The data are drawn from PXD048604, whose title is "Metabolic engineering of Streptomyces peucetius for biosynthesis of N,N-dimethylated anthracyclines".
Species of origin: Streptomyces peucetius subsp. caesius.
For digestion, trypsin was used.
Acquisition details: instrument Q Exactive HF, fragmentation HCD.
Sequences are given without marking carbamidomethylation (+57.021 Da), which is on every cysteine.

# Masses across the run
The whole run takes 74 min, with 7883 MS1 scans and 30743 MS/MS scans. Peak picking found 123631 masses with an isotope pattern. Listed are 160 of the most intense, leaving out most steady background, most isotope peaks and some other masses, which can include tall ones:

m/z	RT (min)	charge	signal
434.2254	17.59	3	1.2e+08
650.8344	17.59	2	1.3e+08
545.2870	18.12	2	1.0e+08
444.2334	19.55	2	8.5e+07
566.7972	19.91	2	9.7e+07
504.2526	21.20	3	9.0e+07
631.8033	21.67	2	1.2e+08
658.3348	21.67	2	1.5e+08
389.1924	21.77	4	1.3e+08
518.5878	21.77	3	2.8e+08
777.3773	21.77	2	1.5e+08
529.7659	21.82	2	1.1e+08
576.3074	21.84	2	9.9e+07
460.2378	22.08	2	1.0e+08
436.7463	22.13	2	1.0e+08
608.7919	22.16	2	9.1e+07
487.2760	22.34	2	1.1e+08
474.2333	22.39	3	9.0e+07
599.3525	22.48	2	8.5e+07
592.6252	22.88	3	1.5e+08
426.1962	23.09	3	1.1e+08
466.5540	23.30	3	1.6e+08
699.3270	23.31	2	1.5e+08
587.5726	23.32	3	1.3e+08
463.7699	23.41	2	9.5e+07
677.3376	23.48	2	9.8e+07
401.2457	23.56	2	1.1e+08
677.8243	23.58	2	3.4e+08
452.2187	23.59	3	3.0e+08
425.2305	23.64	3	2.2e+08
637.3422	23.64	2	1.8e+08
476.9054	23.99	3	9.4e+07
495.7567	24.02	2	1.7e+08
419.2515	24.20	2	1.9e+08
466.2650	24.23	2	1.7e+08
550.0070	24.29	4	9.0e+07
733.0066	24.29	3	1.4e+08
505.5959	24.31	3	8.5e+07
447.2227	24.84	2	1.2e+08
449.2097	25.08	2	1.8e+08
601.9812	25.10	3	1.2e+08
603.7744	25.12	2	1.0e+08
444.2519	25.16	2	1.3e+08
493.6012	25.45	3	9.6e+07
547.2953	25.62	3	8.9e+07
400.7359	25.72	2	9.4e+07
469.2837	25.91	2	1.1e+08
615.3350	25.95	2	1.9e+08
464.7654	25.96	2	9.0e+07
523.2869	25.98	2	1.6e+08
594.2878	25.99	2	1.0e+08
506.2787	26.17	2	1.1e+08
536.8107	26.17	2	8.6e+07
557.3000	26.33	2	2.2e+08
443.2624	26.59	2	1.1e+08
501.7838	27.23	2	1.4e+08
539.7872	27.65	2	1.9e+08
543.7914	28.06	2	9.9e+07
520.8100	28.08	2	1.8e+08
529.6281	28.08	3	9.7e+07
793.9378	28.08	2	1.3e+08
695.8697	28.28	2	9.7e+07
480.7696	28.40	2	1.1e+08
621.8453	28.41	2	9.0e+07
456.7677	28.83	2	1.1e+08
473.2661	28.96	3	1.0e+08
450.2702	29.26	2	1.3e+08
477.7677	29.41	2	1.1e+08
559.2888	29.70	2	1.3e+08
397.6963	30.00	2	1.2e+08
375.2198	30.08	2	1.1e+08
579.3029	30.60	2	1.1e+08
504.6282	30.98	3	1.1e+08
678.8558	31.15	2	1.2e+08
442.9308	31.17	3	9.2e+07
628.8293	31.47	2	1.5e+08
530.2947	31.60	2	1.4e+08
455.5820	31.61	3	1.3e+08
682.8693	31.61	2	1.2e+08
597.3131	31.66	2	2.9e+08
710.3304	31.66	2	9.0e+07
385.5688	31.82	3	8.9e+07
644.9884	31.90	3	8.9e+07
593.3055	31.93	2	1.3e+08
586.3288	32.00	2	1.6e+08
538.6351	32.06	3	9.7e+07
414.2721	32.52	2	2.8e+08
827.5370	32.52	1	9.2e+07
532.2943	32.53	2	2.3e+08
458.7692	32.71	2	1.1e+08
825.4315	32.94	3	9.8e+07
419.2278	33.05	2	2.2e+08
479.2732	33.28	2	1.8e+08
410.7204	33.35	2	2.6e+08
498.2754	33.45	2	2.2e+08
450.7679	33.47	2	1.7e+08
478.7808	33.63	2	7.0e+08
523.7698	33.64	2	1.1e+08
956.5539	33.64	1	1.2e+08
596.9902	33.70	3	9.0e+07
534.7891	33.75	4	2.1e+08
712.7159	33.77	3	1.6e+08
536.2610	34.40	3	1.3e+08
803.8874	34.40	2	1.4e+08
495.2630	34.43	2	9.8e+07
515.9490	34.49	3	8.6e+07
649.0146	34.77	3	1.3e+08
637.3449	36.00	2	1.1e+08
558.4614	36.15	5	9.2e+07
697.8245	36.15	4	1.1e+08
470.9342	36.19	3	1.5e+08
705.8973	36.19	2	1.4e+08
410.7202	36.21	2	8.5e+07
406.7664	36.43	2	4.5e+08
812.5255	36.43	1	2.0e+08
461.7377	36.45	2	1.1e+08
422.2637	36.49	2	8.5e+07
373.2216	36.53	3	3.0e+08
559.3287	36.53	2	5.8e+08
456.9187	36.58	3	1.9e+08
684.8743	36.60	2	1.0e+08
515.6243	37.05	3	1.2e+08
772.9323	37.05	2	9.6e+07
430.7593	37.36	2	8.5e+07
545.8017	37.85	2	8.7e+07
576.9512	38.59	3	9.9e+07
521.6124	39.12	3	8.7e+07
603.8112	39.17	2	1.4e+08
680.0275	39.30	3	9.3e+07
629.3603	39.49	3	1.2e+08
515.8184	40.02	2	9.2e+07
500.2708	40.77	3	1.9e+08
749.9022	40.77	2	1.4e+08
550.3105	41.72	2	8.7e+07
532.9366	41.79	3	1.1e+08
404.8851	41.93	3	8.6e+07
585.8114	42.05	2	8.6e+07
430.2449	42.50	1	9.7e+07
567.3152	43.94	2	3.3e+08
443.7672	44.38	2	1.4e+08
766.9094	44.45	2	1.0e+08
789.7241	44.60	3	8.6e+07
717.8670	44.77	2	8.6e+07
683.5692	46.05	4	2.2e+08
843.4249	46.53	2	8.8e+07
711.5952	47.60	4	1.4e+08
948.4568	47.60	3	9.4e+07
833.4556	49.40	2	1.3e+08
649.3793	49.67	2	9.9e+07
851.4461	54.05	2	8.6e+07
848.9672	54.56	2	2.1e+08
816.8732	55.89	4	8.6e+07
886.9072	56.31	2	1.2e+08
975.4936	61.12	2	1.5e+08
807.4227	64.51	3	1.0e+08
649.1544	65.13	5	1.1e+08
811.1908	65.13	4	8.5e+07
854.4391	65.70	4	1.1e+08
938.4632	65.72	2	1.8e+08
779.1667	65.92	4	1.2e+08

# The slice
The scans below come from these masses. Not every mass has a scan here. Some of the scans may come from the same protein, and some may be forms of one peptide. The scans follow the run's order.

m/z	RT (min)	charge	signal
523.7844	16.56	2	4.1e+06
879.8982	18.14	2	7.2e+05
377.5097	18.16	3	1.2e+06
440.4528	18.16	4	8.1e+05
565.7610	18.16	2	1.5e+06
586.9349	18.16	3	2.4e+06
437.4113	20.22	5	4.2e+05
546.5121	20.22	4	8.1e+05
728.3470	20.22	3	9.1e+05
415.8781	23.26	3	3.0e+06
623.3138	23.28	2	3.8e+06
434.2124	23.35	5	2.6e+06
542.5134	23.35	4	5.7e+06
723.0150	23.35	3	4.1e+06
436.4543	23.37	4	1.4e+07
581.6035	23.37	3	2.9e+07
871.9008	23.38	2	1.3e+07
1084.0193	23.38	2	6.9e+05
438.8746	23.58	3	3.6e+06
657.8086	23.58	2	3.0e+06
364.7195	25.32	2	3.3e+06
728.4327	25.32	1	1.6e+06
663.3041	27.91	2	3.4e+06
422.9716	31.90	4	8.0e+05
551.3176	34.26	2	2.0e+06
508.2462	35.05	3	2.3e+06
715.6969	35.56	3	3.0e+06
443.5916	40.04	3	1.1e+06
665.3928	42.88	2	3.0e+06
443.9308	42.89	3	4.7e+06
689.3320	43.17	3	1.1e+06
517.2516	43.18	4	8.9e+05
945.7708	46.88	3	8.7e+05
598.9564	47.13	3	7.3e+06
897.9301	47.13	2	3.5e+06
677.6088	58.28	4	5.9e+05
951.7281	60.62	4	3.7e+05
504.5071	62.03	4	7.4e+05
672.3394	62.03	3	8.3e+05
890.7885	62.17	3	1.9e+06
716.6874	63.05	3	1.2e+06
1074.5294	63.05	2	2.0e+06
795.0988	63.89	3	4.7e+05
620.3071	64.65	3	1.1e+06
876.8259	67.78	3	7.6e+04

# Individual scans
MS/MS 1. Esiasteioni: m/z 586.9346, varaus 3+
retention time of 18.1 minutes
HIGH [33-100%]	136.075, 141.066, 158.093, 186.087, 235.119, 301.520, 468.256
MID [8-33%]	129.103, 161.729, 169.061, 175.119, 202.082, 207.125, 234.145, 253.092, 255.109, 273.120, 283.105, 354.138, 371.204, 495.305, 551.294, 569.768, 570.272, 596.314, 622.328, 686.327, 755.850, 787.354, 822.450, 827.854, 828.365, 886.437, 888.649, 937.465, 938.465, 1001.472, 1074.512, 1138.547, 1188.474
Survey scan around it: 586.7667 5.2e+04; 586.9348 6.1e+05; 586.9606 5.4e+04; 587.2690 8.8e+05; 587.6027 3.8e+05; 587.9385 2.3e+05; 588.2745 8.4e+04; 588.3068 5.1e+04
Best match: NANSAYHDTVAM(+15.99)PHSK (prob. 98%)
Fragment matches: 129.103 (y1-H2O), 136.075 (imm(Y)), 158.093 (a2), 169.061 (b2-NH3), 186.087 (b2), 202.082 (int(NS)), 207.125 (int(PH-CO)), 234.145 (y2), 235.119 (int(PH)), 253.092 (int(HD)), 255.109 (int(ANS-H2O)), 273.120 (int(ANS)), 283.105 (b3-NH3), 354.138 (int(HDT)), 371.204 (y3), 468.256 (y4), 551.294 (y5-CH4SO), 569.768 (y10(2+)), 570.272 (y10(2+) M+1), 622.328 (y6-CH4SO), 686.327 (y6), 787.354 (y14(2+)), 822.450 (y8-CH4SO), 886.437 (y8), 1001.472 (y9)

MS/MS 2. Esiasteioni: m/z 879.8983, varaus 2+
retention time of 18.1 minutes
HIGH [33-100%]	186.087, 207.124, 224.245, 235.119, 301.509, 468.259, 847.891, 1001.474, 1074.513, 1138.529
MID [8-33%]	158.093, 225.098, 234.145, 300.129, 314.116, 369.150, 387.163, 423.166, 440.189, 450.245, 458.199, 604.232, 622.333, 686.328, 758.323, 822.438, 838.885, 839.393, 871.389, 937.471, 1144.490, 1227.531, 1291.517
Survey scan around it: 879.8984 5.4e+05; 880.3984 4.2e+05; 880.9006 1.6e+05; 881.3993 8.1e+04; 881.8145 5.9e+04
Same neutral mass as scan 1, in a different charge state and at about the same time. The peaks in common include that scan's b2, y2, y4, y6 and y9.
Best match: NANSAYHDTVAM(+15.99)PHSK (prob. 99%)
Fragment matches: 158.093 (a2), 186.087 (b2), 207.124 (int(PH-CO)), 225.098 (int(HS)), 234.145 (y2), 235.119 (int(PH)), 300.129 (b3), 369.150 (b4-H2O), 387.163 (b4), 440.189 (b5-H2O), 450.245 (y4-H2O), 458.199 (b5), 468.259 (y4), 604.232 (b6-NH3), 622.333 (y6-CH4SO), 686.328 (y6), 758.323 (b7), 871.389 (p-NH3(2+)), 937.471 (y9-CH4SO), 1001.474 (y9), 1138.529 (y10), 1144.490 (b11), 1227.531 (b12-CH4SO)

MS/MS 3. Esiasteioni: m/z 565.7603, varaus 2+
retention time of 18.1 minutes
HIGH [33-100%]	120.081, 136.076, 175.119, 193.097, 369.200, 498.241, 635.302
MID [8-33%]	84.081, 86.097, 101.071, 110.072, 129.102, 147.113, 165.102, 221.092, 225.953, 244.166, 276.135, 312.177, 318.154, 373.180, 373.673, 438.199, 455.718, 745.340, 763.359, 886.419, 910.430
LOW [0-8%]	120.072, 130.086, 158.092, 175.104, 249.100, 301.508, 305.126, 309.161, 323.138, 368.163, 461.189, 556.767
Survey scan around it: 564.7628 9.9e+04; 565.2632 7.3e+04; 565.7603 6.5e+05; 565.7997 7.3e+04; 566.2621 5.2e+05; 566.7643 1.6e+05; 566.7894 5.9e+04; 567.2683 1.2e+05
Best match: GYFQHEGHR (prob. 99%)
Protein: DUF2252 domain-containing protein (OGH68_09000, A0ABY6I3P8)
Fragment matches: 101.071 (imm(Q)), 110.072 (imm(H)), 120.081 (imm(F)), 136.076 (imm(Y)), 158.092 (y1-NH3), 175.119 (y1), 193.097 (a2), 221.092 (b2), 276.135 (int(FQ)), 312.177 (y2), 318.154 (y5(2+)), 368.163 (b3), 369.200 (y3), 373.180 (y6-H2O(2+)), 373.673 (y6-NH3(2+)), 455.718 (y7(2+)), 461.189 (int(HEGH)), 498.241 (y4), 635.302 (y5), 763.359 (y6), 910.430 (y7)

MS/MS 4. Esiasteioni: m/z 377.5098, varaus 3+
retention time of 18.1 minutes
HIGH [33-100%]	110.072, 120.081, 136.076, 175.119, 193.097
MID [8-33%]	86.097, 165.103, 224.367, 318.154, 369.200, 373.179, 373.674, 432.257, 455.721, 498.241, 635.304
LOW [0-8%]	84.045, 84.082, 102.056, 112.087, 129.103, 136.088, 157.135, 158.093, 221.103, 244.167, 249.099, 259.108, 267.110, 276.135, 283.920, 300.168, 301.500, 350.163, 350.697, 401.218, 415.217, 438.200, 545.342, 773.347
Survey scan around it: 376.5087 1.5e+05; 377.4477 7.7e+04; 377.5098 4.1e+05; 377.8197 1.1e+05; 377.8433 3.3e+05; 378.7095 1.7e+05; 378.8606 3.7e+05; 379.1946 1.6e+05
The same neutral mass as scan 3, at another charge and at about the same time. The peaks in common include that scan's y1, y3, y4, y5, y5(2+) and y7(2+).
Best match: GYFQHEGHR (prob. 99%)
Protein: DUF2252 domain-containing protein (OGH68_09000, A0ABY6I3P8)
Fragment matches: 84.045 (imm(E-H2O)), 102.056 (imm(E)), 110.072 (imm(H)), 112.087 (imm(R-NH3)), 120.081 (imm(F)), 136.076 (imm(Y)), 158.093 (y1-NH3), 175.119 (y1), 193.097 (a2), 249.099 (int(HE-H2O)), 267.110 (int(HE)), 276.135 (int(FQ)), 318.154 (y5(2+)), 369.200 (y3), 373.179 (y6-H2O(2+)), 373.674 (y6-NH3(2+)), 455.721 (y7(2+)), 498.241 (y4), 635.304 (y5)

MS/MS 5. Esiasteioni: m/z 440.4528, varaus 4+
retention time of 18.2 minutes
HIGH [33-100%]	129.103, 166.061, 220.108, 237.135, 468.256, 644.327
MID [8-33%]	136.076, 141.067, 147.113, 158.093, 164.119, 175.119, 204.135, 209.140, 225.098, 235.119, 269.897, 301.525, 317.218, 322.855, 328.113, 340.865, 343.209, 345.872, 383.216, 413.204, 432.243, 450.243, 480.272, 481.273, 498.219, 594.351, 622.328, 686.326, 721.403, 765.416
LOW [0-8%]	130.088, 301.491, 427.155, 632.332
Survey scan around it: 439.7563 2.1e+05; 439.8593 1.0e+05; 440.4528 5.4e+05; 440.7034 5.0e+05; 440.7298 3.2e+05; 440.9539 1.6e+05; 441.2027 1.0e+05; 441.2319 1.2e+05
Best match: NANSAYHDTVAM(+15.99)PHSK (prob. 60%); or anything else (prob. 40%)
Fragment matches: 129.103 (y1-H2O), 130.088 (y1-NH3), 136.076 (imm(Y)), 147.113 (y1), 158.093 (a2), 450.243 (y4-H2O), 468.256 (y4), 622.328 (y6-CH4SO), 686.326 (y6), 721.403 (y7-CH4SO)

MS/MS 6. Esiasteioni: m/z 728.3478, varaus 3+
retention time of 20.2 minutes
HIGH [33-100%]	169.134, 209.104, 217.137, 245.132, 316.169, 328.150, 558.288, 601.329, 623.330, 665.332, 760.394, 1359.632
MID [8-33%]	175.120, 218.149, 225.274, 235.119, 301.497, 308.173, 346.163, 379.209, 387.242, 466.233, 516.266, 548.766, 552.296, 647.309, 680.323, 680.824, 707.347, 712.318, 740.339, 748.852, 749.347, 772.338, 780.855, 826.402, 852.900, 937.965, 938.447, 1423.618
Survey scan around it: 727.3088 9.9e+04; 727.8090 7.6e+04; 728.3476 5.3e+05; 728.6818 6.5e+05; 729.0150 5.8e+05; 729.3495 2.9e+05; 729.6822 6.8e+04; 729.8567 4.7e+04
Best match: LMAVHAHPDDESSKGAATM(+15.99)AK (prob. 90%)
Protein: Mycothiol S-conjugate amidase (mca, A0ABY6IAR1)
Fragment matches: 209.104 (int(HA)), 217.137 (a2), 218.149 (y2), 235.119 (int(HP)), 245.132 (b2), 308.173 (int(AVH)), 316.169 (b3), 346.163 (int(HAH)), 379.209 (int(AVHA)), 466.233 (y4), 548.766 (y11(2+)), 552.296 (b5), 601.329 (y7-CH4SO), 623.330 (b6), 647.309 (y7-H2O), 665.332 (y7), 680.323 (y14-CH4SO(2+)), 680.824 (y14-CH4SO(2+) M+1), 712.318 (y14(2+)), 748.852 (y15-CH4SO(2+)), 749.347 (y15-CH4SO(2+) M+1), 760.394 (b7), 772.338 (y15-NH3(2+)), 780.855 (y15(2+)), 1359.632 (y14-CH4SO), 1423.618 (y14)

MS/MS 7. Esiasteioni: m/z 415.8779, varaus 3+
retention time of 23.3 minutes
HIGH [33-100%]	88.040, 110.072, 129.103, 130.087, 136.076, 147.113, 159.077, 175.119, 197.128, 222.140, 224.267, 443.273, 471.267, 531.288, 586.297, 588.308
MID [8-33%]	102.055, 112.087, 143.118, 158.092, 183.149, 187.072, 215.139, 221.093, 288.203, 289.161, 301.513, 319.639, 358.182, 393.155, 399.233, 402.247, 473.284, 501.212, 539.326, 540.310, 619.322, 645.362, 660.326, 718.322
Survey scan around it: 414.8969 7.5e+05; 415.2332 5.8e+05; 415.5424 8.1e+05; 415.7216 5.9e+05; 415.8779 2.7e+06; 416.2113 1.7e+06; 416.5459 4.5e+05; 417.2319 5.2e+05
Best match: GRSGLDEDQLR (prob. 99%)
Fragment matches: 88.040 (imm(D)), 102.055 (imm(E)), 112.087 (imm(R-NH3)), 158.092 (y1-NH3), 175.119 (y1), 288.203 (y2), 358.182 (b4), 399.233 (y3-NH3), 443.273 (a5), 471.267 (b5), 531.288 (y4), 586.297 (b6), 660.326 (y5)

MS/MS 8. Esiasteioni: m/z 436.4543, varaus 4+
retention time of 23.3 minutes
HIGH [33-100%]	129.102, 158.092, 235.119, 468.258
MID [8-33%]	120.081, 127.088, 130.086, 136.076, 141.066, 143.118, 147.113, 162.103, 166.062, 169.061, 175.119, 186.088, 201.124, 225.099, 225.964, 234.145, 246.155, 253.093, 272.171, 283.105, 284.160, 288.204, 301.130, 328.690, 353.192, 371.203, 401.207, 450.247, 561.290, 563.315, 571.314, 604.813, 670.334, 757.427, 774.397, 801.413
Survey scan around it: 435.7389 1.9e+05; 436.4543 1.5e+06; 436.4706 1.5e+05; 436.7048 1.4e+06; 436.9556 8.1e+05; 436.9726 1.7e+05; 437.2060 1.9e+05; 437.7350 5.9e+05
Relative to scan 1, the neutral mass is about 15.99 Da lighter. Recurring here: that scan's b2, y2, y3 and y4. Moved by the same mass: that scan's y6 to 670.334.
Best match: NANSAYHDTVAMPHSK (prob. 90%)
Fragment matches: 129.102 (y1-H2O), 130.086 (y1-NH3), 136.076 (imm(Y)), 147.113 (y1), 158.092 (a2), 169.061 (b2-NH3), 186.088 (b2), 234.145 (y2), 283.105 (b3-NH3), 353.192 (y3-H2O), 371.203 (y3), 450.247 (y4-H2O), 468.258 (y4), 670.334 (y6)

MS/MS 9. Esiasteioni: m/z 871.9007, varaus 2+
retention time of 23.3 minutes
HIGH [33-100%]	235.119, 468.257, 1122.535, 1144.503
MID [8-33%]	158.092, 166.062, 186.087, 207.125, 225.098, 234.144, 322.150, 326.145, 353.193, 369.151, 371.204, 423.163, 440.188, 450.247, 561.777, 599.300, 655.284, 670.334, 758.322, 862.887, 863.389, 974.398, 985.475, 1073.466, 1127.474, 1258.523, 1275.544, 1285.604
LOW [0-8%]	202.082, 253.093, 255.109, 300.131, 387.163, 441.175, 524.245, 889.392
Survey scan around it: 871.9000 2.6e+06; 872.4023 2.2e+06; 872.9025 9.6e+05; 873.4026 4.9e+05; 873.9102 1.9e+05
Same neutral mass as scan 8, at another charge and at about the same time. Shared peaks include scan 8's b2, y2, y3, y4 and y6.
Best match: NANSAYHDTVAMPHSK (prob. 99%)
Fragment matches: 158.092 (a2), 186.087 (b2), 202.082 (int(NS)), 207.125 (int(PH-CO)), 225.098 (int(HS)), 234.144 (y2), 235.119 (int(PH)), 253.093 (int(HD)), 300.131 (b3), 322.150 (int(PHS)), 353.193 (y3-H2O), 369.151 (b4-H2O), 371.204 (y3), 387.163 (b4), 440.188 (b5-H2O), 441.175 (b5-NH3), 450.247 (y4-H2O), 468.257 (y4), 561.777 (y10(2+)), 599.300 (y5), 670.334 (y6), 758.322 (b7), 862.887 (p-H2O(2+)), 863.389 (p-NH3(2+)), 974.398 (b9), 985.475 (y9), 1073.466 (b10), 1122.535 (y10), 1127.474 (b11-NH3), 1144.503 (b11), 1258.523 (b12-NH3), 1275.544 (b12), 1285.604 (y11)

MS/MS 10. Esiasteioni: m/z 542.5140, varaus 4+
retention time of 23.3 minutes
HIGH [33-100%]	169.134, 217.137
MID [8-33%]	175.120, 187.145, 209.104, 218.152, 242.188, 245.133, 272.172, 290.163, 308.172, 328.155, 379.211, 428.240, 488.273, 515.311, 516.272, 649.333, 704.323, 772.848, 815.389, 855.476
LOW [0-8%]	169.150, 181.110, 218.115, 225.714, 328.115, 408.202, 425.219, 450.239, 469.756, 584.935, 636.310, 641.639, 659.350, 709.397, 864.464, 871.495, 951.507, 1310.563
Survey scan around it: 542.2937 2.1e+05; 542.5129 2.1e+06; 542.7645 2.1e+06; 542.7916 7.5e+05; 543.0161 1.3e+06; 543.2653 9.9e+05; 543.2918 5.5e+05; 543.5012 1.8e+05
Against scan 6, this peptide measures about 15.99 Da lighter. Recurring here: scan 6's b2 and y2. Moved by the same mass, divided by the ion's charge: that scan's y4 to 450.239, y7 to 649.333, y14(2+) to 704.323, y15(2+) to 772.848.
Best match: LMAVHAHPDDESSKGAATMAK (prob. 90%)
Protein: Mycothiol S-conjugate amidase (mca, A0ABY6IAR1)
Fragment matches: 217.137 (a2), 218.152 (y2), 245.133 (b2), 308.172 (int(AVH)), 328.115 (int(PDD)), 379.211 (int(AVHA)), 450.239 (y4), 584.935 (y17(3+)), 641.639 (y19(3+)), 649.333 (y7), 704.323 (y14(2+)), 772.848 (y15(2+)), 864.464 (y9), 951.507 (y10)

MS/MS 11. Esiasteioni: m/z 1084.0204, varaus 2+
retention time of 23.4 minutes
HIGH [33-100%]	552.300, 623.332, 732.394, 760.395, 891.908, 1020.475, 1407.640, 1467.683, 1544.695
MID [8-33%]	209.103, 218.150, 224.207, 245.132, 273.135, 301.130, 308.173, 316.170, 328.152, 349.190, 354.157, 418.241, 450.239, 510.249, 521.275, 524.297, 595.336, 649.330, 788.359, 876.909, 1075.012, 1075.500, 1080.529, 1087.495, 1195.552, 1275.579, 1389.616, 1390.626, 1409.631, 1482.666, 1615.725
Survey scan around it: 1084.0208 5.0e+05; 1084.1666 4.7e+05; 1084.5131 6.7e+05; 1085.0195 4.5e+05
The same neutral mass as scan 10, at another charge and at about the same time. Recurring here: that scan's b2, y2, y4 and y7.
Best match: LMAVHAHPDDESSKGAATMAK (prob. 99%)
Protein: Mycothiol S-conjugate amidase (mca, A0ABY6IAR1)
Fragment matches: 209.103 (int(HA)), 218.150 (y2), 245.132 (b2), 308.173 (int(AVH)), 316.170 (b3), 349.190 (y3), 450.239 (y4), 521.275 (y5), 524.297 (a5), 552.300 (b5), 595.336 (a6), 623.332 (b6), 649.330 (y7), 732.394 (a7), 760.395 (b7), 788.359 (b15(2+)), 876.909 (y17(2+)), 1075.012 (p-H2O(2+)), 1075.500 (p-NH3(2+)), 1080.529 (y11), 1087.495 (b10), 1195.552 (y12), 1389.616 (y14-H2O), 1390.626 (b13), 1407.640 (y14), 1544.695 (y15), 1615.725 (y16)

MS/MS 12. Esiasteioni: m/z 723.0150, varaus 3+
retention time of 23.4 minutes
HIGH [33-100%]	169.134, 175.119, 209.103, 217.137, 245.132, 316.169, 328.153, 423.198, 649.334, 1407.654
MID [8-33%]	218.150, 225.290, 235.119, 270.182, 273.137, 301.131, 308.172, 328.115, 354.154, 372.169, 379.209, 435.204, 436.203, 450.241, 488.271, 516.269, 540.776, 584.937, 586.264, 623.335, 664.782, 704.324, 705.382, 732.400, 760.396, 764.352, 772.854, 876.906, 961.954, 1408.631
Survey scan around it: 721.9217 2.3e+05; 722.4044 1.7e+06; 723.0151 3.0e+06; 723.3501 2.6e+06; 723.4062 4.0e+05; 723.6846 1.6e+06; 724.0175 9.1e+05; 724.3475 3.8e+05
Same neutral mass as scan 11, in a different charge state and at about the same time. Shared peaks include that scan's b3, b6, b7, y2, y4, y7, y14 and y17(2+).
Best match: LMAVHAHPDDESSKGAATMAK (prob. 90%)
Protein: Mycothiol S-conjugate amidase (mca, A0ABY6IAR1)
Fragment matches: 209.103 (int(HA)), 217.137 (a2), 218.150 (y2), 235.119 (int(HP)), 245.132 (b2), 308.172 (int(AVH)), 316.169 (b3), 328.115 (int(PDD)), 379.209 (int(AVHA)), 450.241 (y4), 540.776 (y11(2+)), 623.335 (b6), 649.334 (y7), 704.324 (y14(2+)), 732.400 (a7), 760.396 (b7), 764.352 (y15-NH3(2+)), 772.854 (y15(2+)), 876.906 (y17(2+)), 961.954 (y19(2+)), 1407.654 (y14)

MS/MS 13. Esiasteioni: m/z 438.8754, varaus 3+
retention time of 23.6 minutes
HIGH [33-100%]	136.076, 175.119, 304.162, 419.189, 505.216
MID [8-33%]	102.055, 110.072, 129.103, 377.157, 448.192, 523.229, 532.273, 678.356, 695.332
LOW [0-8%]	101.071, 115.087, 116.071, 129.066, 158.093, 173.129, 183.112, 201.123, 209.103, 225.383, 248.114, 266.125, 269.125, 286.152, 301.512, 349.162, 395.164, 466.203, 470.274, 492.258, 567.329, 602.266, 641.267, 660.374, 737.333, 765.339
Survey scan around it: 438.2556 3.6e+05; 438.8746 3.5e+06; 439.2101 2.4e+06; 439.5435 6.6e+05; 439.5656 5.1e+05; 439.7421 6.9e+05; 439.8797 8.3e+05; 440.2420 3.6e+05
Best match: EQHAGPYLDER (prob. 99%)
Protein: DUF2252 domain-containing protein (OGH68_09000, A0ABY6I3P8)
Fragment matches: 101.071 (imm(Q)), 102.055 (a1), 110.072 (imm(H)), 129.066 (int(AG)), 136.076 (imm(Y)), 158.093 (y1-NH3), 175.119 (y1), 209.103 (int(HA)), 266.125 (int(QH)), 286.152 (y2-H2O), 304.162 (y2), 377.157 (b3-H2O), 395.164 (b3), 419.189 (y3), 448.192 (b4-H2O), 466.203 (b4), 505.216 (b5-H2O), 523.229 (b5), 532.273 (y4), 602.266 (b6-H2O), 695.332 (y5), 765.339 (b7-H2O)

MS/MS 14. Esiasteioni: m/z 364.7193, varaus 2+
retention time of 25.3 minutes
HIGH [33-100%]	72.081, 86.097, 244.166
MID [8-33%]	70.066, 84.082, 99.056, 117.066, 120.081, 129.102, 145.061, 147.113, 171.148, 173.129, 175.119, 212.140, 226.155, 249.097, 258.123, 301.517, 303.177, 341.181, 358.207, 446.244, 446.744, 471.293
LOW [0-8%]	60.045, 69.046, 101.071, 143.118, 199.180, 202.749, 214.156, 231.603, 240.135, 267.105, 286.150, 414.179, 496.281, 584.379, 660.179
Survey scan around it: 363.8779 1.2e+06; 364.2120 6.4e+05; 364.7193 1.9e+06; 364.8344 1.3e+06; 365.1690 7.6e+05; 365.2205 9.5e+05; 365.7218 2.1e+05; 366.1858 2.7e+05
Best match: GSILNPK (prob. 99%)
Protein: Mycothiol S-conjugate amidase (mca, A0ABY6IAR1)
Fragment matches: 60.045 (imm(S)), 70.066 (imm(P)), 84.082 (imm(K-NH3)), 86.097 (imm(L/I)), 117.066 (a2), 129.102 (y1-H2O), 145.061 (b2), 147.113 (y1), 226.155 (y2-H2O), 240.135 (b3-H2O), 244.166 (y2), 341.181 (y3-NH3), 358.207 (y3), 471.293 (y4), 584.379 (y5)

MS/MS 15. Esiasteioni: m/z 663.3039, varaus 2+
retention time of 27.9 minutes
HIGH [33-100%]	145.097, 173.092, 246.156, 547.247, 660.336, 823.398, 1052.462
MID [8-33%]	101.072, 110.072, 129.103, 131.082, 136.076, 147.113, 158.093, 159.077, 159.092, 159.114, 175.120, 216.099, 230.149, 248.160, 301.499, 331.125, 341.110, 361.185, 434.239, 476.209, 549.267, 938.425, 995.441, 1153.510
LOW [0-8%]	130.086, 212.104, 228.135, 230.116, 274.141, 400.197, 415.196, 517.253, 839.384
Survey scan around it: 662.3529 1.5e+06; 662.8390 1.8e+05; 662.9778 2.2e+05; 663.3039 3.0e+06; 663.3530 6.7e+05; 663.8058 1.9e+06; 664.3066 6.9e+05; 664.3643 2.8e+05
Best match: TATGGDYLADDAR (prob. 99%)
Fragment matches: 131.082 (int(TG-CO)), 136.076 (imm(Y)), 145.097 (a2), 158.093 (y1-NH3), 159.077 (int(TG)), 173.092 (b2), 175.120 (y1), 216.099 (int(TGG)), 246.156 (y2), 274.141 (b3), 331.125 (int(TGGD)), 361.185 (y3), 476.209 (y4), 547.247 (y5), 660.336 (y6), 823.398 (y7), 938.425 (y8), 995.441 (y9), 1052.462 (y10), 1153.510 (y11)

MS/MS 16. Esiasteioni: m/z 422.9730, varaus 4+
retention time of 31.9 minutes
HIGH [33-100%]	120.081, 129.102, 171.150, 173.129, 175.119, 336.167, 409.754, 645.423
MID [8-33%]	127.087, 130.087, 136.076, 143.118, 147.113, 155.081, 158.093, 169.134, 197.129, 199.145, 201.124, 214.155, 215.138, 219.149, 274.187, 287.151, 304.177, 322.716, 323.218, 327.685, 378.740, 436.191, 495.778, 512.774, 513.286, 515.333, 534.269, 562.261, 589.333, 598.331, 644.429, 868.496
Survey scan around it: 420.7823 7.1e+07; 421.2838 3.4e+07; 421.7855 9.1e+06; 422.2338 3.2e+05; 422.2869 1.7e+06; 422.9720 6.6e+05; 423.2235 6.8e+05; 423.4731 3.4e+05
Best match: unassigned

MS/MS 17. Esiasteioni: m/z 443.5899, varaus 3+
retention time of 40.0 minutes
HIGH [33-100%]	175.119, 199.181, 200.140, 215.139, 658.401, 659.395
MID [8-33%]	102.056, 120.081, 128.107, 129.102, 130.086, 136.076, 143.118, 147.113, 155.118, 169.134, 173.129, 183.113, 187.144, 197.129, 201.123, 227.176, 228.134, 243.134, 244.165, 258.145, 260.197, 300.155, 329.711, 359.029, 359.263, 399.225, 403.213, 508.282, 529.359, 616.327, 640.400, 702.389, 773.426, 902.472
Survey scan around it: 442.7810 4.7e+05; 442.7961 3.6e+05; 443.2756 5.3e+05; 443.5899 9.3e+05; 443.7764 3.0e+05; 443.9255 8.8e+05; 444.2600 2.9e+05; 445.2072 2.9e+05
Best match: VTLLEAADRVGGK (prob. 99%)
Fragment matches: 102.056 (imm(E)), 129.102 (y1-H2O), 130.086 (y1-NH3), 147.113 (y1), 173.129 (a2), 183.113 (b2-H2O), 201.123 (b2), 508.282 (y10(2+)), 702.389 (y7), 773.426 (y8), 902.472 (y9)

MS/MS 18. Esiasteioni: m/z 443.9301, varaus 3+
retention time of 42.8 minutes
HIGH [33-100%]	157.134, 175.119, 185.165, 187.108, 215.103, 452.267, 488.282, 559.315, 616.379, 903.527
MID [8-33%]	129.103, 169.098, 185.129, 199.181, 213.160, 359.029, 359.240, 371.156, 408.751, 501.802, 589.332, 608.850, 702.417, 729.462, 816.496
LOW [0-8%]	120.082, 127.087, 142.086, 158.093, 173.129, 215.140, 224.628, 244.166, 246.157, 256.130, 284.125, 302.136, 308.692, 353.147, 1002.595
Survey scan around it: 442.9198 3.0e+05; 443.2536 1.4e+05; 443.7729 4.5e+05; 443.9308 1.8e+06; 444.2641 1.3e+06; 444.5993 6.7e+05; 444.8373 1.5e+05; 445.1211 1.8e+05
Best match: IVDVSSIKELAR (prob. 99%)
Fragment matches: 157.134 (int(LA-CO)), 158.093 (y1-NH3), 169.098 (int(VS-H2O)), 175.119 (y1), 185.129 (int(LA)), 185.165 (a2), 187.108 (int(VS)), 213.160 (b2), 215.103 (int(VD)), 246.157 (y2), 284.125 (int(DVS-H2O)), 302.136 (int(DVS)), 308.692 (y5(2+)), 359.240 (y3), 408.751 (y7(2+)), 452.267 (y8(2+)), 488.282 (y4), 501.802 (y9(2+)), 559.315 (y10(2+)), 608.850 (y11(2+)), 616.379 (y5), 729.462 (y6), 816.496 (y7), 903.527 (y8), 1002.595 (y9)

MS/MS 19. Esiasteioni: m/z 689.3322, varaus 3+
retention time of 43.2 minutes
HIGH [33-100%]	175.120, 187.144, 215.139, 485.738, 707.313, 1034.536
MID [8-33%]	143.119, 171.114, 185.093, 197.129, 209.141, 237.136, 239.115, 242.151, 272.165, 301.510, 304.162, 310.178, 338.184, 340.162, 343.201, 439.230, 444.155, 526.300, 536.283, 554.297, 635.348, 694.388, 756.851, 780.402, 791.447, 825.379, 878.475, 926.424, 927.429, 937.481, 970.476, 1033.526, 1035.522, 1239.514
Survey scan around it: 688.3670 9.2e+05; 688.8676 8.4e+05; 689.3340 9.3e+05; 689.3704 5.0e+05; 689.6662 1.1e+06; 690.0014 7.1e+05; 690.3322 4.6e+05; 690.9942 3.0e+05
Best match: TLTTHVPCADFFETRDR (prob. 90%)
Protein: Mycothiol S-conjugate amidase (mca, A0ABY6IAR1)
Fragment matches: 175.120 (y1), 187.144 (a2), 197.129 (b2-H2O), 209.141 (int(HV-CO)), 215.139 (b2), 237.136 (int(HV)), 239.115 (int(TH)), 338.184 (int(THV)), 340.162 (int(TTH)), 439.230 (int(TTHV)), 444.155 (int(PCAD)), 485.738 (y7(2+)), 526.300 (a5), 536.283 (b5-H2O), 554.297 (b5), 635.348 (b6-H2O), 707.313 (y11(2+)), 756.851 (y12(2+)), 825.379 (y13(2+)), 926.424 (y15(2+)), 970.476 (y7)

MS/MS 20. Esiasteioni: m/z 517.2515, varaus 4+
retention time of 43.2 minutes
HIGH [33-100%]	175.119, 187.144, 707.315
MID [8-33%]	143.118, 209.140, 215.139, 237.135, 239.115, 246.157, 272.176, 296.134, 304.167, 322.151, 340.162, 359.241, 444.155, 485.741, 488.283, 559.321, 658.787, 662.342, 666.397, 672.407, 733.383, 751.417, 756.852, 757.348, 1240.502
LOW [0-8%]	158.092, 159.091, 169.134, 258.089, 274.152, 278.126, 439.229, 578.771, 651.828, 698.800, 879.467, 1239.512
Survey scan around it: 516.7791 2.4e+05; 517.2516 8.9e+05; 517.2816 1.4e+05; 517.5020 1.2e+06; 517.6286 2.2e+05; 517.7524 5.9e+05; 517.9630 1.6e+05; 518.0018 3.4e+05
Same neutral mass as scan 19, at another charge and at about the same time. Shared peaks include scan 19's b2, y1, y7(2+), y11(2+) and y12(2+).
Best match: TLTTHVPCADFFETRDR (prob. 99%)
Protein: Mycothiol S-conjugate amidase (mca, A0ABY6IAR1)
Fragment matches: 158.092 (y1-NH3), 175.119 (y1), 187.144 (a2), 209.140 (int(HV-CO)), 215.139 (b2), 237.135 (int(HV)), 239.115 (int(TH)), 258.089 (int(PC)), 274.152 (y4(2+)), 322.151 (int(TTH-H2O)), 340.162 (int(TTH)), 439.229 (int(TTHV)), 444.155 (int(PCAD)), 485.741 (y7(2+)), 578.771 (y9(2+)), 658.787 (y10(2+)), 698.800 (y11-NH3(2+)), 707.315 (y11(2+)), 756.852 (y12(2+)), 757.348 (y12(2+) M+1)

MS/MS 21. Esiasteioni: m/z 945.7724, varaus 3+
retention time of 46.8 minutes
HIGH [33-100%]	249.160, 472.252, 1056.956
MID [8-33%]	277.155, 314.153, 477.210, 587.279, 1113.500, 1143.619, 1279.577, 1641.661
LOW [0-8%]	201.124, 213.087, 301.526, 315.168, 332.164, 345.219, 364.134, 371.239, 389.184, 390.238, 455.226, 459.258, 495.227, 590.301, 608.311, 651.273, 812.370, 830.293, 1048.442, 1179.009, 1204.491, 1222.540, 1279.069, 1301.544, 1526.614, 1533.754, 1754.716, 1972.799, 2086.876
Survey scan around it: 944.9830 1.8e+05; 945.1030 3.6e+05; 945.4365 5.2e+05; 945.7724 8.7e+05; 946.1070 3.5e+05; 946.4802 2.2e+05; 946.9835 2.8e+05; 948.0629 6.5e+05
Best match: YLLSMLPSNNRENPPTGSCDDPAER picked at isotope +2 (prob. 90%)
Fragment matches: 201.124 (int(LS)), 213.087 (int(DP)), 249.160 (a2), 277.155 (b2), 314.153 (int(LSM-H2O)), 332.164 (int(LSM)), 390.238 (b3), 455.226 (y4-NH3), 459.258 (b4-H2O), 472.252 (y4), 587.279 (y5), 590.301 (b5-H2O), 608.311 (b5), 651.273 (y12(2+)), 1048.442 (y19-NH3(2+)), 1056.956 (y19(2+)), 1113.500 (y20(2+)), 1179.009 (y21(2+)), 1204.491 (y11), 1222.540 (y22(2+)), 1279.069 (y23(2+)), 1279.577 (y23(2+) M+1), 1301.544 (y12), 1526.614 (y14-H2O)

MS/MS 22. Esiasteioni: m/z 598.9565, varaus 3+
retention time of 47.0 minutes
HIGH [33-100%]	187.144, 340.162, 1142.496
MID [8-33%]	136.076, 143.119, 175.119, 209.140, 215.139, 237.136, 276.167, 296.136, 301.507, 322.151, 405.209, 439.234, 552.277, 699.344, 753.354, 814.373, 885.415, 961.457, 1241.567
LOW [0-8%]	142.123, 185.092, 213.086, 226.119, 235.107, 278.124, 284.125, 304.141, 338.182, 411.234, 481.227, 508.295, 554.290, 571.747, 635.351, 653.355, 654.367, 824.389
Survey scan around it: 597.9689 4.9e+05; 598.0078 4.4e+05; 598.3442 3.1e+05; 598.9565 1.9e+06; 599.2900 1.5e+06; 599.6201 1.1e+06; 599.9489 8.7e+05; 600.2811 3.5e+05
Against scan 19, this peptide measures about 271.13 Da lighter. Recurring here: scan 19's b2, b5 and y1. Moved by the same mass, divided by the ion's charge: that scan's y7 to 699.344 (y5 here), y11(2+) to 571.747 (y9(2+) here).
Best match: TLTTHVPCADFFETR (prob. 99%)
Protein: Mycothiol S-conjugate amidase (mca, A0ABY6IAR1)
Fragment matches: 175.119 (y1), 187.144 (a2), 209.140 (int(HV-CO)), 215.139 (b2), 237.136 (int(HV)), 276.167 (y2), 322.151 (int(TTH-H2O)), 338.182 (int(THV)), 340.162 (int(TTH)), 405.209 (y3), 552.277 (y4), 554.290 (b5), 571.747 (y9(2+)), 635.351 (b6-H2O), 653.355 (b6), 699.344 (y5), 814.373 (y6), 885.415 (y7), 1142.496 (y9), 1241.567 (y10)

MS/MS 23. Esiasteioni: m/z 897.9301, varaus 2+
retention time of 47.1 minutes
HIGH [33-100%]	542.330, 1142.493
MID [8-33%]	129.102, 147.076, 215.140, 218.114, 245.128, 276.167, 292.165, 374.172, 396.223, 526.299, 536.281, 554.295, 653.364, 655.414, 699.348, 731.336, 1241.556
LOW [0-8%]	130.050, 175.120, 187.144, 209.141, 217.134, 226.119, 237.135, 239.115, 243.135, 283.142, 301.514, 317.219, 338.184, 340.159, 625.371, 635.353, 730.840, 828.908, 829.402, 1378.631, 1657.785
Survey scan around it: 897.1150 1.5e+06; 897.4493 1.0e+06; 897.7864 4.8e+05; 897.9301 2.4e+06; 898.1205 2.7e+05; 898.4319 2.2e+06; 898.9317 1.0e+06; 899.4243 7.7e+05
Same neutral mass as scan 22, in a different charge state and at about the same time. Shared peaks include that scan's b2, b5, b6, y1, y2, y5, y9 and y10.
Best match: TLTTHVPCADFFETR (prob. 99%)
Protein: Mycothiol S-conjugate amidase (mca, A0ABY6IAR1)
Fragment matches: 175.120 (y1), 187.144 (a2), 209.141 (int(HV-CO)), 215.140 (b2), 237.135 (int(HV)), 239.115 (int(TH)), 276.167 (y2), 338.184 (int(THV)), 526.299 (a5), 536.281 (b5-H2O), 554.295 (b5), 625.371 (a6), 635.353 (b6-H2O), 653.364 (b6), 699.348 (y5), 731.336 (y12-H2O(2+)), 1142.493 (y9), 1241.556 (y10), 1378.631 (y11)

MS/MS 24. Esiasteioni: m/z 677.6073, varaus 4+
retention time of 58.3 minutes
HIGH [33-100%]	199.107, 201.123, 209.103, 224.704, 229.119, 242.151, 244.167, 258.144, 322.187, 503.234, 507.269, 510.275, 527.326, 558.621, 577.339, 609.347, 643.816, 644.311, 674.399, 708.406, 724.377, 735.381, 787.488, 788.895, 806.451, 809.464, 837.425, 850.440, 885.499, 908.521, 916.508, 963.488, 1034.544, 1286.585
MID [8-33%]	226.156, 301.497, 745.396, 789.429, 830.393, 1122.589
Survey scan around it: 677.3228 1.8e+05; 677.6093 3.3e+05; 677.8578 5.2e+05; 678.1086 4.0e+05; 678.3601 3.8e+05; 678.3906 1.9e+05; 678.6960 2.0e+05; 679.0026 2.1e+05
Best match: ALIAHATQIDPEGGWFRVPMEIQK (prob. 90%)
Protein: Mycothiol S-conjugate amidase (mca, A0ABY6IAR1)
Fragment matches: 258.144 (y2-NH3), 322.187 (int(IAH)), 558.621 (y14(3+)), 577.339 (b6), 724.377 (y12(2+)), 745.396 (y6), 788.895 (y13(2+)), 789.429 (b8-NH3), 806.451 (b8), 837.425 (y14(2+)), 1034.544 (b10)

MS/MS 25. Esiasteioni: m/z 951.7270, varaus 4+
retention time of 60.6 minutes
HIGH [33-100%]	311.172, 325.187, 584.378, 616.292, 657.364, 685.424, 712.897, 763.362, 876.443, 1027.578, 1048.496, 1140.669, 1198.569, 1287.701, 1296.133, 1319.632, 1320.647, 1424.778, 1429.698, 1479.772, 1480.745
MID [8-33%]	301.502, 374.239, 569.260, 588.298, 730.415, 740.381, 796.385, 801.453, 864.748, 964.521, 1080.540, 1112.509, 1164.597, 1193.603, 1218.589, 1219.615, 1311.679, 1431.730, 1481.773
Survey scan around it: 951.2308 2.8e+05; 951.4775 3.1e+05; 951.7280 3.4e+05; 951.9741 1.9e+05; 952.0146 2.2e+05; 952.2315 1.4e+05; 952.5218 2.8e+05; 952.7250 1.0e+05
Best match: QQIDTIDIGGGLPVNFASEEHTPAFAEYAGQLKER picked at isotope +2 (prob. 55%); or anything else (prob. 45%)
Fragment matches: 311.172 (int(PVN)), 325.187 (int(GGLP)), 569.260 (b5-NH3), 730.415 (y6), 740.381 (y13(2+)), 796.385 (b7-H2O), 801.453 (y7), 964.521 (y8), 1080.540 (b11-H2O), 1164.597 (y10), 1193.603 (b12-H2O), 1296.133 (y23(2+)), 1311.679 (y11), 1319.632 (b25(2+)), 1429.698 (y27-NH3(2+)), 1479.772 (y13)

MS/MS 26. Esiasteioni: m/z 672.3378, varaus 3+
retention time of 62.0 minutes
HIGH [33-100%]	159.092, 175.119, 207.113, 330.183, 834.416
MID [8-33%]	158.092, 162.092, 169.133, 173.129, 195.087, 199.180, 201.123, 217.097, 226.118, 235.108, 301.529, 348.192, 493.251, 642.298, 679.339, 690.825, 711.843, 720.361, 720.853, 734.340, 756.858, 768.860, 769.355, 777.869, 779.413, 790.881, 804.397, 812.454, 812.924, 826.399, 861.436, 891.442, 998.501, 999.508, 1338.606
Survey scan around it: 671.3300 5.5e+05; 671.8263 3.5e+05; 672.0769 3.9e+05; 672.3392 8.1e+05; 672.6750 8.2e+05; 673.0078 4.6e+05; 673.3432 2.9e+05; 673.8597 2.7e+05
Best match: FSLLDSMTEIRDFERR (prob. 90%)
Protein: DUF2252 domain-containing protein (OGH68_09000, A0ABY6I3P8)
Fragment matches: 158.092 (y1-NH3), 173.129 (int(SL-CO)), 175.119 (y1), 201.123 (int(SL)), 207.113 (a2), 217.097 (b2-H2O), 235.108 (b2), 330.183 (b3-H2O), 348.192 (b3), 711.843 (y11-NH3(2+)), 720.361 (y11(2+)), 768.860 (y12-H2O(2+)), 769.355 (y12-NH3(2+)), 777.869 (y12(2+)), 834.416 (y13(2+)), 861.436 (y6-NH3)

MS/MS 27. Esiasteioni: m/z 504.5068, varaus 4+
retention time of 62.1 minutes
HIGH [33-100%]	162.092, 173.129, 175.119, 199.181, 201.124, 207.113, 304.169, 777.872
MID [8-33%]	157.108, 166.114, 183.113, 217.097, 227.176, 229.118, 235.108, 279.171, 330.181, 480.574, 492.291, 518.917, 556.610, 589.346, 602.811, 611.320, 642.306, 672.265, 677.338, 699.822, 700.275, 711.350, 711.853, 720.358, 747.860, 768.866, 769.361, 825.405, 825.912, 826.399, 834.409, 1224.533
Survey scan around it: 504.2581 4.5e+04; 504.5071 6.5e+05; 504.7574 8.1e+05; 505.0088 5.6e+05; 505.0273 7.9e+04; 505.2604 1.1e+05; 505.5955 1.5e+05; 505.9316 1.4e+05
Same neutral mass as scan 26, in a different charge state and at about the same time. Recurring here: scan 26's b2, y1, y11(2+), y12(2+) and y13(2+).
Best match: FSLLDSMTEIRDFERR (prob. 99%)
Protein: DUF2252 domain-containing protein (OGH68_09000, A0ABY6I3P8)
Fragment matches: 157.108 (y1-H2O), 166.114 (y2(2+)), 173.129 (int(SL-CO)), 175.119 (y1), 183.113 (int(SL-H2O)), 199.181 (int(LL-CO)), 201.124 (int(SL)), 207.113 (a2), 217.097 (b2-H2O), 227.176 (int(LL)), 229.118 (int(LD)), 235.108 (b2), 304.169 (y4(2+)), 330.181 (b3-H2O), 480.574 (y11(3+)), 518.917 (y12(3+)), 556.610 (y13(3+)), 602.811 (y9-NH3(2+)), 611.320 (y9(2+)), 711.350 (y11-H2O(2+)), 711.853 (y11-H2O(2+) M+1), 720.358 (y11(2+)), 768.866 (y12-H2O(2+)), 769.361 (y12-H2O(2+) M+1), 777.872 (y12(2+)), 825.405 (y13-H2O(2+)), 825.912 (y13-H2O(2+) M+1), 834.409 (y13(2+))

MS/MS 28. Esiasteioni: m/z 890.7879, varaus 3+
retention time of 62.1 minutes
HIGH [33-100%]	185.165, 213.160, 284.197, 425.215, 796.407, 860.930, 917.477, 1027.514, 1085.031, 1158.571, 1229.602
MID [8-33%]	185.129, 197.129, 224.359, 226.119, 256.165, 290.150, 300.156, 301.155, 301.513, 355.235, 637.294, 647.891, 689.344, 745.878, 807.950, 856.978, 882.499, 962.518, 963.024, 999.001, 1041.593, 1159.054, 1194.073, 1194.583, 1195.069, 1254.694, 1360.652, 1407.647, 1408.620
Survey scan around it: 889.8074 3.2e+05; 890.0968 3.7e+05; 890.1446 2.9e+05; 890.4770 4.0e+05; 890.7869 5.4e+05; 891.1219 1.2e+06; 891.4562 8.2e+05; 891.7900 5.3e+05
Best match: VLAAFDGYLETLPESSLARPDSYR (prob. 99%)
Protein: DUF2252 domain-containing protein (OGH68_09000, A0ABY6I3P8)
Fragment matches: 185.129 (int(LA)), 185.165 (a2), 213.160 (b2), 256.165 (int(LAA)), 284.197 (b3), 290.150 (int(AAF)), 355.235 (b4), 425.215 (y3), 637.294 (y5), 689.344 (y12(2+)), 745.878 (y13(2+)), 796.407 (y14(2+)), 860.930 (y15(2+)), 917.477 (y16(2+)), 999.001 (y17(2+)), 1027.514 (y18(2+)), 1085.031 (y19(2+)), 1158.571 (y20(2+)), 1194.073 (y21(2+)), 1194.583 (y21(2+) M+1), 1229.602 (y22(2+)), 1360.652 (y12-NH3)

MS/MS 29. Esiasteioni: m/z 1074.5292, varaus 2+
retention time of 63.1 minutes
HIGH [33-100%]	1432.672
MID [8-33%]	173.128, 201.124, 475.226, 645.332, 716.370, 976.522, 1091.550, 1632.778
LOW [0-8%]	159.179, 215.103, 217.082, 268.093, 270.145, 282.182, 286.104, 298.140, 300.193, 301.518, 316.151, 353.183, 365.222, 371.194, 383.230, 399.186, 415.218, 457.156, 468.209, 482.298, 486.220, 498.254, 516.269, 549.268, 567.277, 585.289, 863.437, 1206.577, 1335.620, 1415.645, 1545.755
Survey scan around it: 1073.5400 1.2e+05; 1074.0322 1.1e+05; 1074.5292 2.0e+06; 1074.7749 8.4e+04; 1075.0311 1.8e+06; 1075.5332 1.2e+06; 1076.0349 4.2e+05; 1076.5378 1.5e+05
Best match: SLVDTSLPEDDLFAGIRDNA (prob. 99%)
Protein: Mycothiol S-conjugate amidase (mca, A0ABY6IAR1)
Fragment matches: 173.128 (a2), 201.124 (b2), 215.103 (int(VD)), 217.082 (int(DT)), 282.182 (b3-H2O), 298.140 (int(VDT-H2O)), 300.193 (b3), 316.151 (int(VDT)), 415.218 (b4), 457.156 (int(PEDD)), 475.226 (y4), 498.254 (b5-H2O), 516.269 (b5), 585.289 (b6-H2O), 645.332 (y6), 863.437 (y8), 976.522 (y9), 1091.550 (y10), 1206.577 (y11), 1335.620 (y12), 1415.645 (y13-NH3), 1432.672 (b13), 1545.755 (y14), 1632.778 (y15)

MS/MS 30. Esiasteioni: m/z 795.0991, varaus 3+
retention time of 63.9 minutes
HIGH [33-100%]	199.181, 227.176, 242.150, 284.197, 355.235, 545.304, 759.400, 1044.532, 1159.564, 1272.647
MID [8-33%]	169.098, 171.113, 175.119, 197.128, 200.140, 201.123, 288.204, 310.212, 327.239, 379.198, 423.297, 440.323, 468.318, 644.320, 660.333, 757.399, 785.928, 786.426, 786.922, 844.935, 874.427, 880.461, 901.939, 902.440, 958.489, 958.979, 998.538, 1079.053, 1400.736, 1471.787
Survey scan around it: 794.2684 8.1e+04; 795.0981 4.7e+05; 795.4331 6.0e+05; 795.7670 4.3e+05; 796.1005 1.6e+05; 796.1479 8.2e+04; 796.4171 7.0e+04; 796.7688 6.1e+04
Best match: LLGALLDDTAKIDGLDVDQELR (prob. 99%)
Fragment matches: 171.113 (int(LG)), 175.119 (y1), 199.181 (a2), 200.140 (int(AK)), 227.176 (b2), 242.150 (int(LGA)), 284.197 (b3), 288.204 (y2), 327.239 (a4), 355.235 (b4), 440.323 (a5), 468.318 (b5), 545.304 (y4), 660.333 (y5), 757.399 (y21(3+)), 759.400 (y6), 786.922 (y14(2+)), 874.427 (y7), 901.939 (y16(2+)), 902.440 (y16(2+) M+1), 958.489 (y17(2+)), 1044.532 (y9), 1079.053 (y20(2+)), 1159.564 (y10), 1272.647 (y11), 1400.736 (y12), 1471.787 (y13)

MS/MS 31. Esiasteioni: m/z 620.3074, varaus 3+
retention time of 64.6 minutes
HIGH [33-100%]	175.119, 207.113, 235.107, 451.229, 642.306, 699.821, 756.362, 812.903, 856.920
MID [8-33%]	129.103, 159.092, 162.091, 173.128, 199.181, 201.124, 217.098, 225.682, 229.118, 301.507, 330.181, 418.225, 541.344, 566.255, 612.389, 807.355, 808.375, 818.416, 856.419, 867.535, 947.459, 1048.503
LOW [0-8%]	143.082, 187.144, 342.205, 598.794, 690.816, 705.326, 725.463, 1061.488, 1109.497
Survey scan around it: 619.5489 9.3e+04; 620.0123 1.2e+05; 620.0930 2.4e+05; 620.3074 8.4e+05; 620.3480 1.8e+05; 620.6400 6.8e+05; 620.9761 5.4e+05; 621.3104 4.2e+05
Relative to scan 26, this peptide measures about 156.09 Da lighter. Shared peaks include that scan's b2 and y1. Moved by the same mass, divided by the ion's charge: that scan's y11(2+) to 642.306 (y10(2+) here), y12(2+) to 699.821 (y11(2+) here), y13(2+) to 756.362 (y12(2+) here).
Best match: FSLLDSMTEIRDFER (prob. 99%)
Protein: DUF2252 domain-containing protein (OGH68_09000, A0ABY6I3P8)
Fragment matches: 173.128 (int(SL-CO)), 175.119 (y1), 201.124 (int(SL)), 207.113 (a2), 217.098 (b2-H2O), 229.118 (int(LD)), 235.107 (b2), 330.181 (b3-H2O), 342.205 (int(LLD)), 418.225 (y6(2+)), 451.229 (y3), 566.255 (y4), 598.794 (y9(2+)), 642.306 (y10(2+)), 690.816 (y11-H2O(2+)), 699.821 (y11(2+)), 705.326 (y5-NH3), 756.362 (y12(2+)), 812.903 (y13(2+)), 818.416 (y6-NH3), 856.419 (y14(2+)), 856.920 (y14(2+) M+1), 947.459 (y7-NH3), 1048.503 (y8-NH3)

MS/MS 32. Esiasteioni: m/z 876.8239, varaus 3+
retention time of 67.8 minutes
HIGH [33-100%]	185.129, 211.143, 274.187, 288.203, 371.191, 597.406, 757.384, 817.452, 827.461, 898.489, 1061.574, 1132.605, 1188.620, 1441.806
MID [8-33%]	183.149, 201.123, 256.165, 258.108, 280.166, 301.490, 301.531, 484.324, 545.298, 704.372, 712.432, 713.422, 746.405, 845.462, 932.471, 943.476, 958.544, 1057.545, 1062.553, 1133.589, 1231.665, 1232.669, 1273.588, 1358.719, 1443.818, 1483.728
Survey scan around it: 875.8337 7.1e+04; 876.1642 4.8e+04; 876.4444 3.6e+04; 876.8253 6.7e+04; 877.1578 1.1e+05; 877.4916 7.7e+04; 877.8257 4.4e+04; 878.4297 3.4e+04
Best match: LAADPVDALAHLPLVAYADDLPIVR (prob. 99%)
Fragment matches: 183.149 (int(LP-CO)), 185.129 (b2), 211.143 (int(LP)), 256.165 (b3), 258.108 (int(AAD)), 274.187 (y2), 371.191 (b4), 484.324 (y4), 597.406 (y5), 712.432 (y6), 827.461 (y7), 898.489 (y8), 1061.574 (y9), 1132.605 (y10), 1231.665 (y11), 1232.669 (y11 M+1), 1441.806 (y13)

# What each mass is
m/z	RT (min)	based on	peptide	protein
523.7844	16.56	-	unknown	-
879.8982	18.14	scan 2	NANSAYHDTVAM(+15.99)PHSK	-
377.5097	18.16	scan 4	GYFQHEGHR	DUF2252 domain-containing protein (A0ABY6I3P8)
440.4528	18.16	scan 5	NANSAYHDTVAM(+15.99)PHSK (uncertain)	-
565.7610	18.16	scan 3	GYFQHEGHR	DUF2252 domain-containing protein (A0ABY6I3P8)
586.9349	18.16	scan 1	NANSAYHDTVAM(+15.99)PHSK	-
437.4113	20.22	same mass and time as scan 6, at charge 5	LMAVHAHPDDESSKGAATM(+15.99)AK	mca
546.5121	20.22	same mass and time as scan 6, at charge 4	LMAVHAHPDDESSKGAATM(+15.99)AK	mca
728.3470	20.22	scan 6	LMAVHAHPDDESSKGAATM(+15.99)AK	mca
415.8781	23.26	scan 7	GRSGLDEDQLR	-
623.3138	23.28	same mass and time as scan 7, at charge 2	GRSGLDEDQLR	-
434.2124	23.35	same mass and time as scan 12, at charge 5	LMAVHAHPDDESSKGAATMAK	mca
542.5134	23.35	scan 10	LMAVHAHPDDESSKGAATMAK	mca
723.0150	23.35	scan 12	LMAVHAHPDDESSKGAATMAK	mca
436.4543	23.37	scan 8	NANSAYHDTVAMPHSK	-
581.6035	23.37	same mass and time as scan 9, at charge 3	NANSAYHDTVAMPHSK	-
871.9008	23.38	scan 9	NANSAYHDTVAMPHSK	-
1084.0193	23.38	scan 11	LMAVHAHPDDESSKGAATMAK	mca
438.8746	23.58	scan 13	EQHAGPYLDER	DUF2252 domain-containing protein (A0ABY6I3P8)
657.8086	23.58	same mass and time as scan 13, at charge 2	EQHAGPYLDER	DUF2252 domain-containing protein (A0ABY6I3P8)
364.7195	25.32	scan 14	GSILNPK	mca
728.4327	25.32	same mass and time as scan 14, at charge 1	GSILNPK	mca
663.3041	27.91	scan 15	TATGGDYLADDAR	-
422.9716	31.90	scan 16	unknown	-
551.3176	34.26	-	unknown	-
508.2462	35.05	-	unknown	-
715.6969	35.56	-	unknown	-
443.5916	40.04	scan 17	VTLLEAADRVGGK	-
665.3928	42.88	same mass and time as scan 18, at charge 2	IVDVSSIKELAR	-
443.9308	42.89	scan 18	IVDVSSIKELAR	-
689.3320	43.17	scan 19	TLTTHVPCADFFETRDR	mca
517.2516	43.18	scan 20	TLTTHVPCADFFETRDR	mca
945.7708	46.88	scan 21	YLLSMLPSNNRENPPTGSCDDPAER picked at isotope +2	-
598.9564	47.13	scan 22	TLTTHVPCADFFETR	mca
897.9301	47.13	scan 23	TLTTHVPCADFFETR	mca
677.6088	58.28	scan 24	ALIAHATQIDPEGGWFRVPMEIQK	mca
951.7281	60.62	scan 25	QQIDTIDIGGGLPVNFASEEHTPAFAEYAGQLKER picked at isotope +2 (uncertain)	-
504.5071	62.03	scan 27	FSLLDSMTEIRDFERR	DUF2252 domain-containing protein (A0ABY6I3P8)
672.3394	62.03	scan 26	FSLLDSMTEIRDFERR	DUF2252 domain-containing protein (A0ABY6I3P8)
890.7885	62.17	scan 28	VLAAFDGYLETLPESSLARPDSYR	DUF2252 domain-containing protein (A0ABY6I3P8)
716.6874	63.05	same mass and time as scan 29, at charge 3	SLVDTSLPEDDLFAGIRDNA	mca
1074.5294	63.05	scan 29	SLVDTSLPEDDLFAGIRDNA	mca
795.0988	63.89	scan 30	LLGALLDDTAKIDGLDVDQELR	-
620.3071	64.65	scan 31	FSLLDSMTEIRDFER	DUF2252 domain-containing protein (A0ABY6I3P8)
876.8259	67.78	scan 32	LAADPVDALAHLPLVAYADDLPIVR	-

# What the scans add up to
- Scans 3, 4, 13, 26, 27, 28 and 31: 5 peptides of DUF2252 domain-containing protein (OGH68_09000, A0ABY6I3P8). These scans cover residues 63-73, 190-205, 223-246 and 304-312 of its 441 residues.
- Scans 6, 10, 11, 12, 14, 19, 20, 22, 23, 24 and 29: 6 peptides of Mycothiol S-conjugate amidase (mca, A0ABY6IAR1). These scans cover residues 7-27, 46-52, 221-261 and 274-293 of its 293 residues.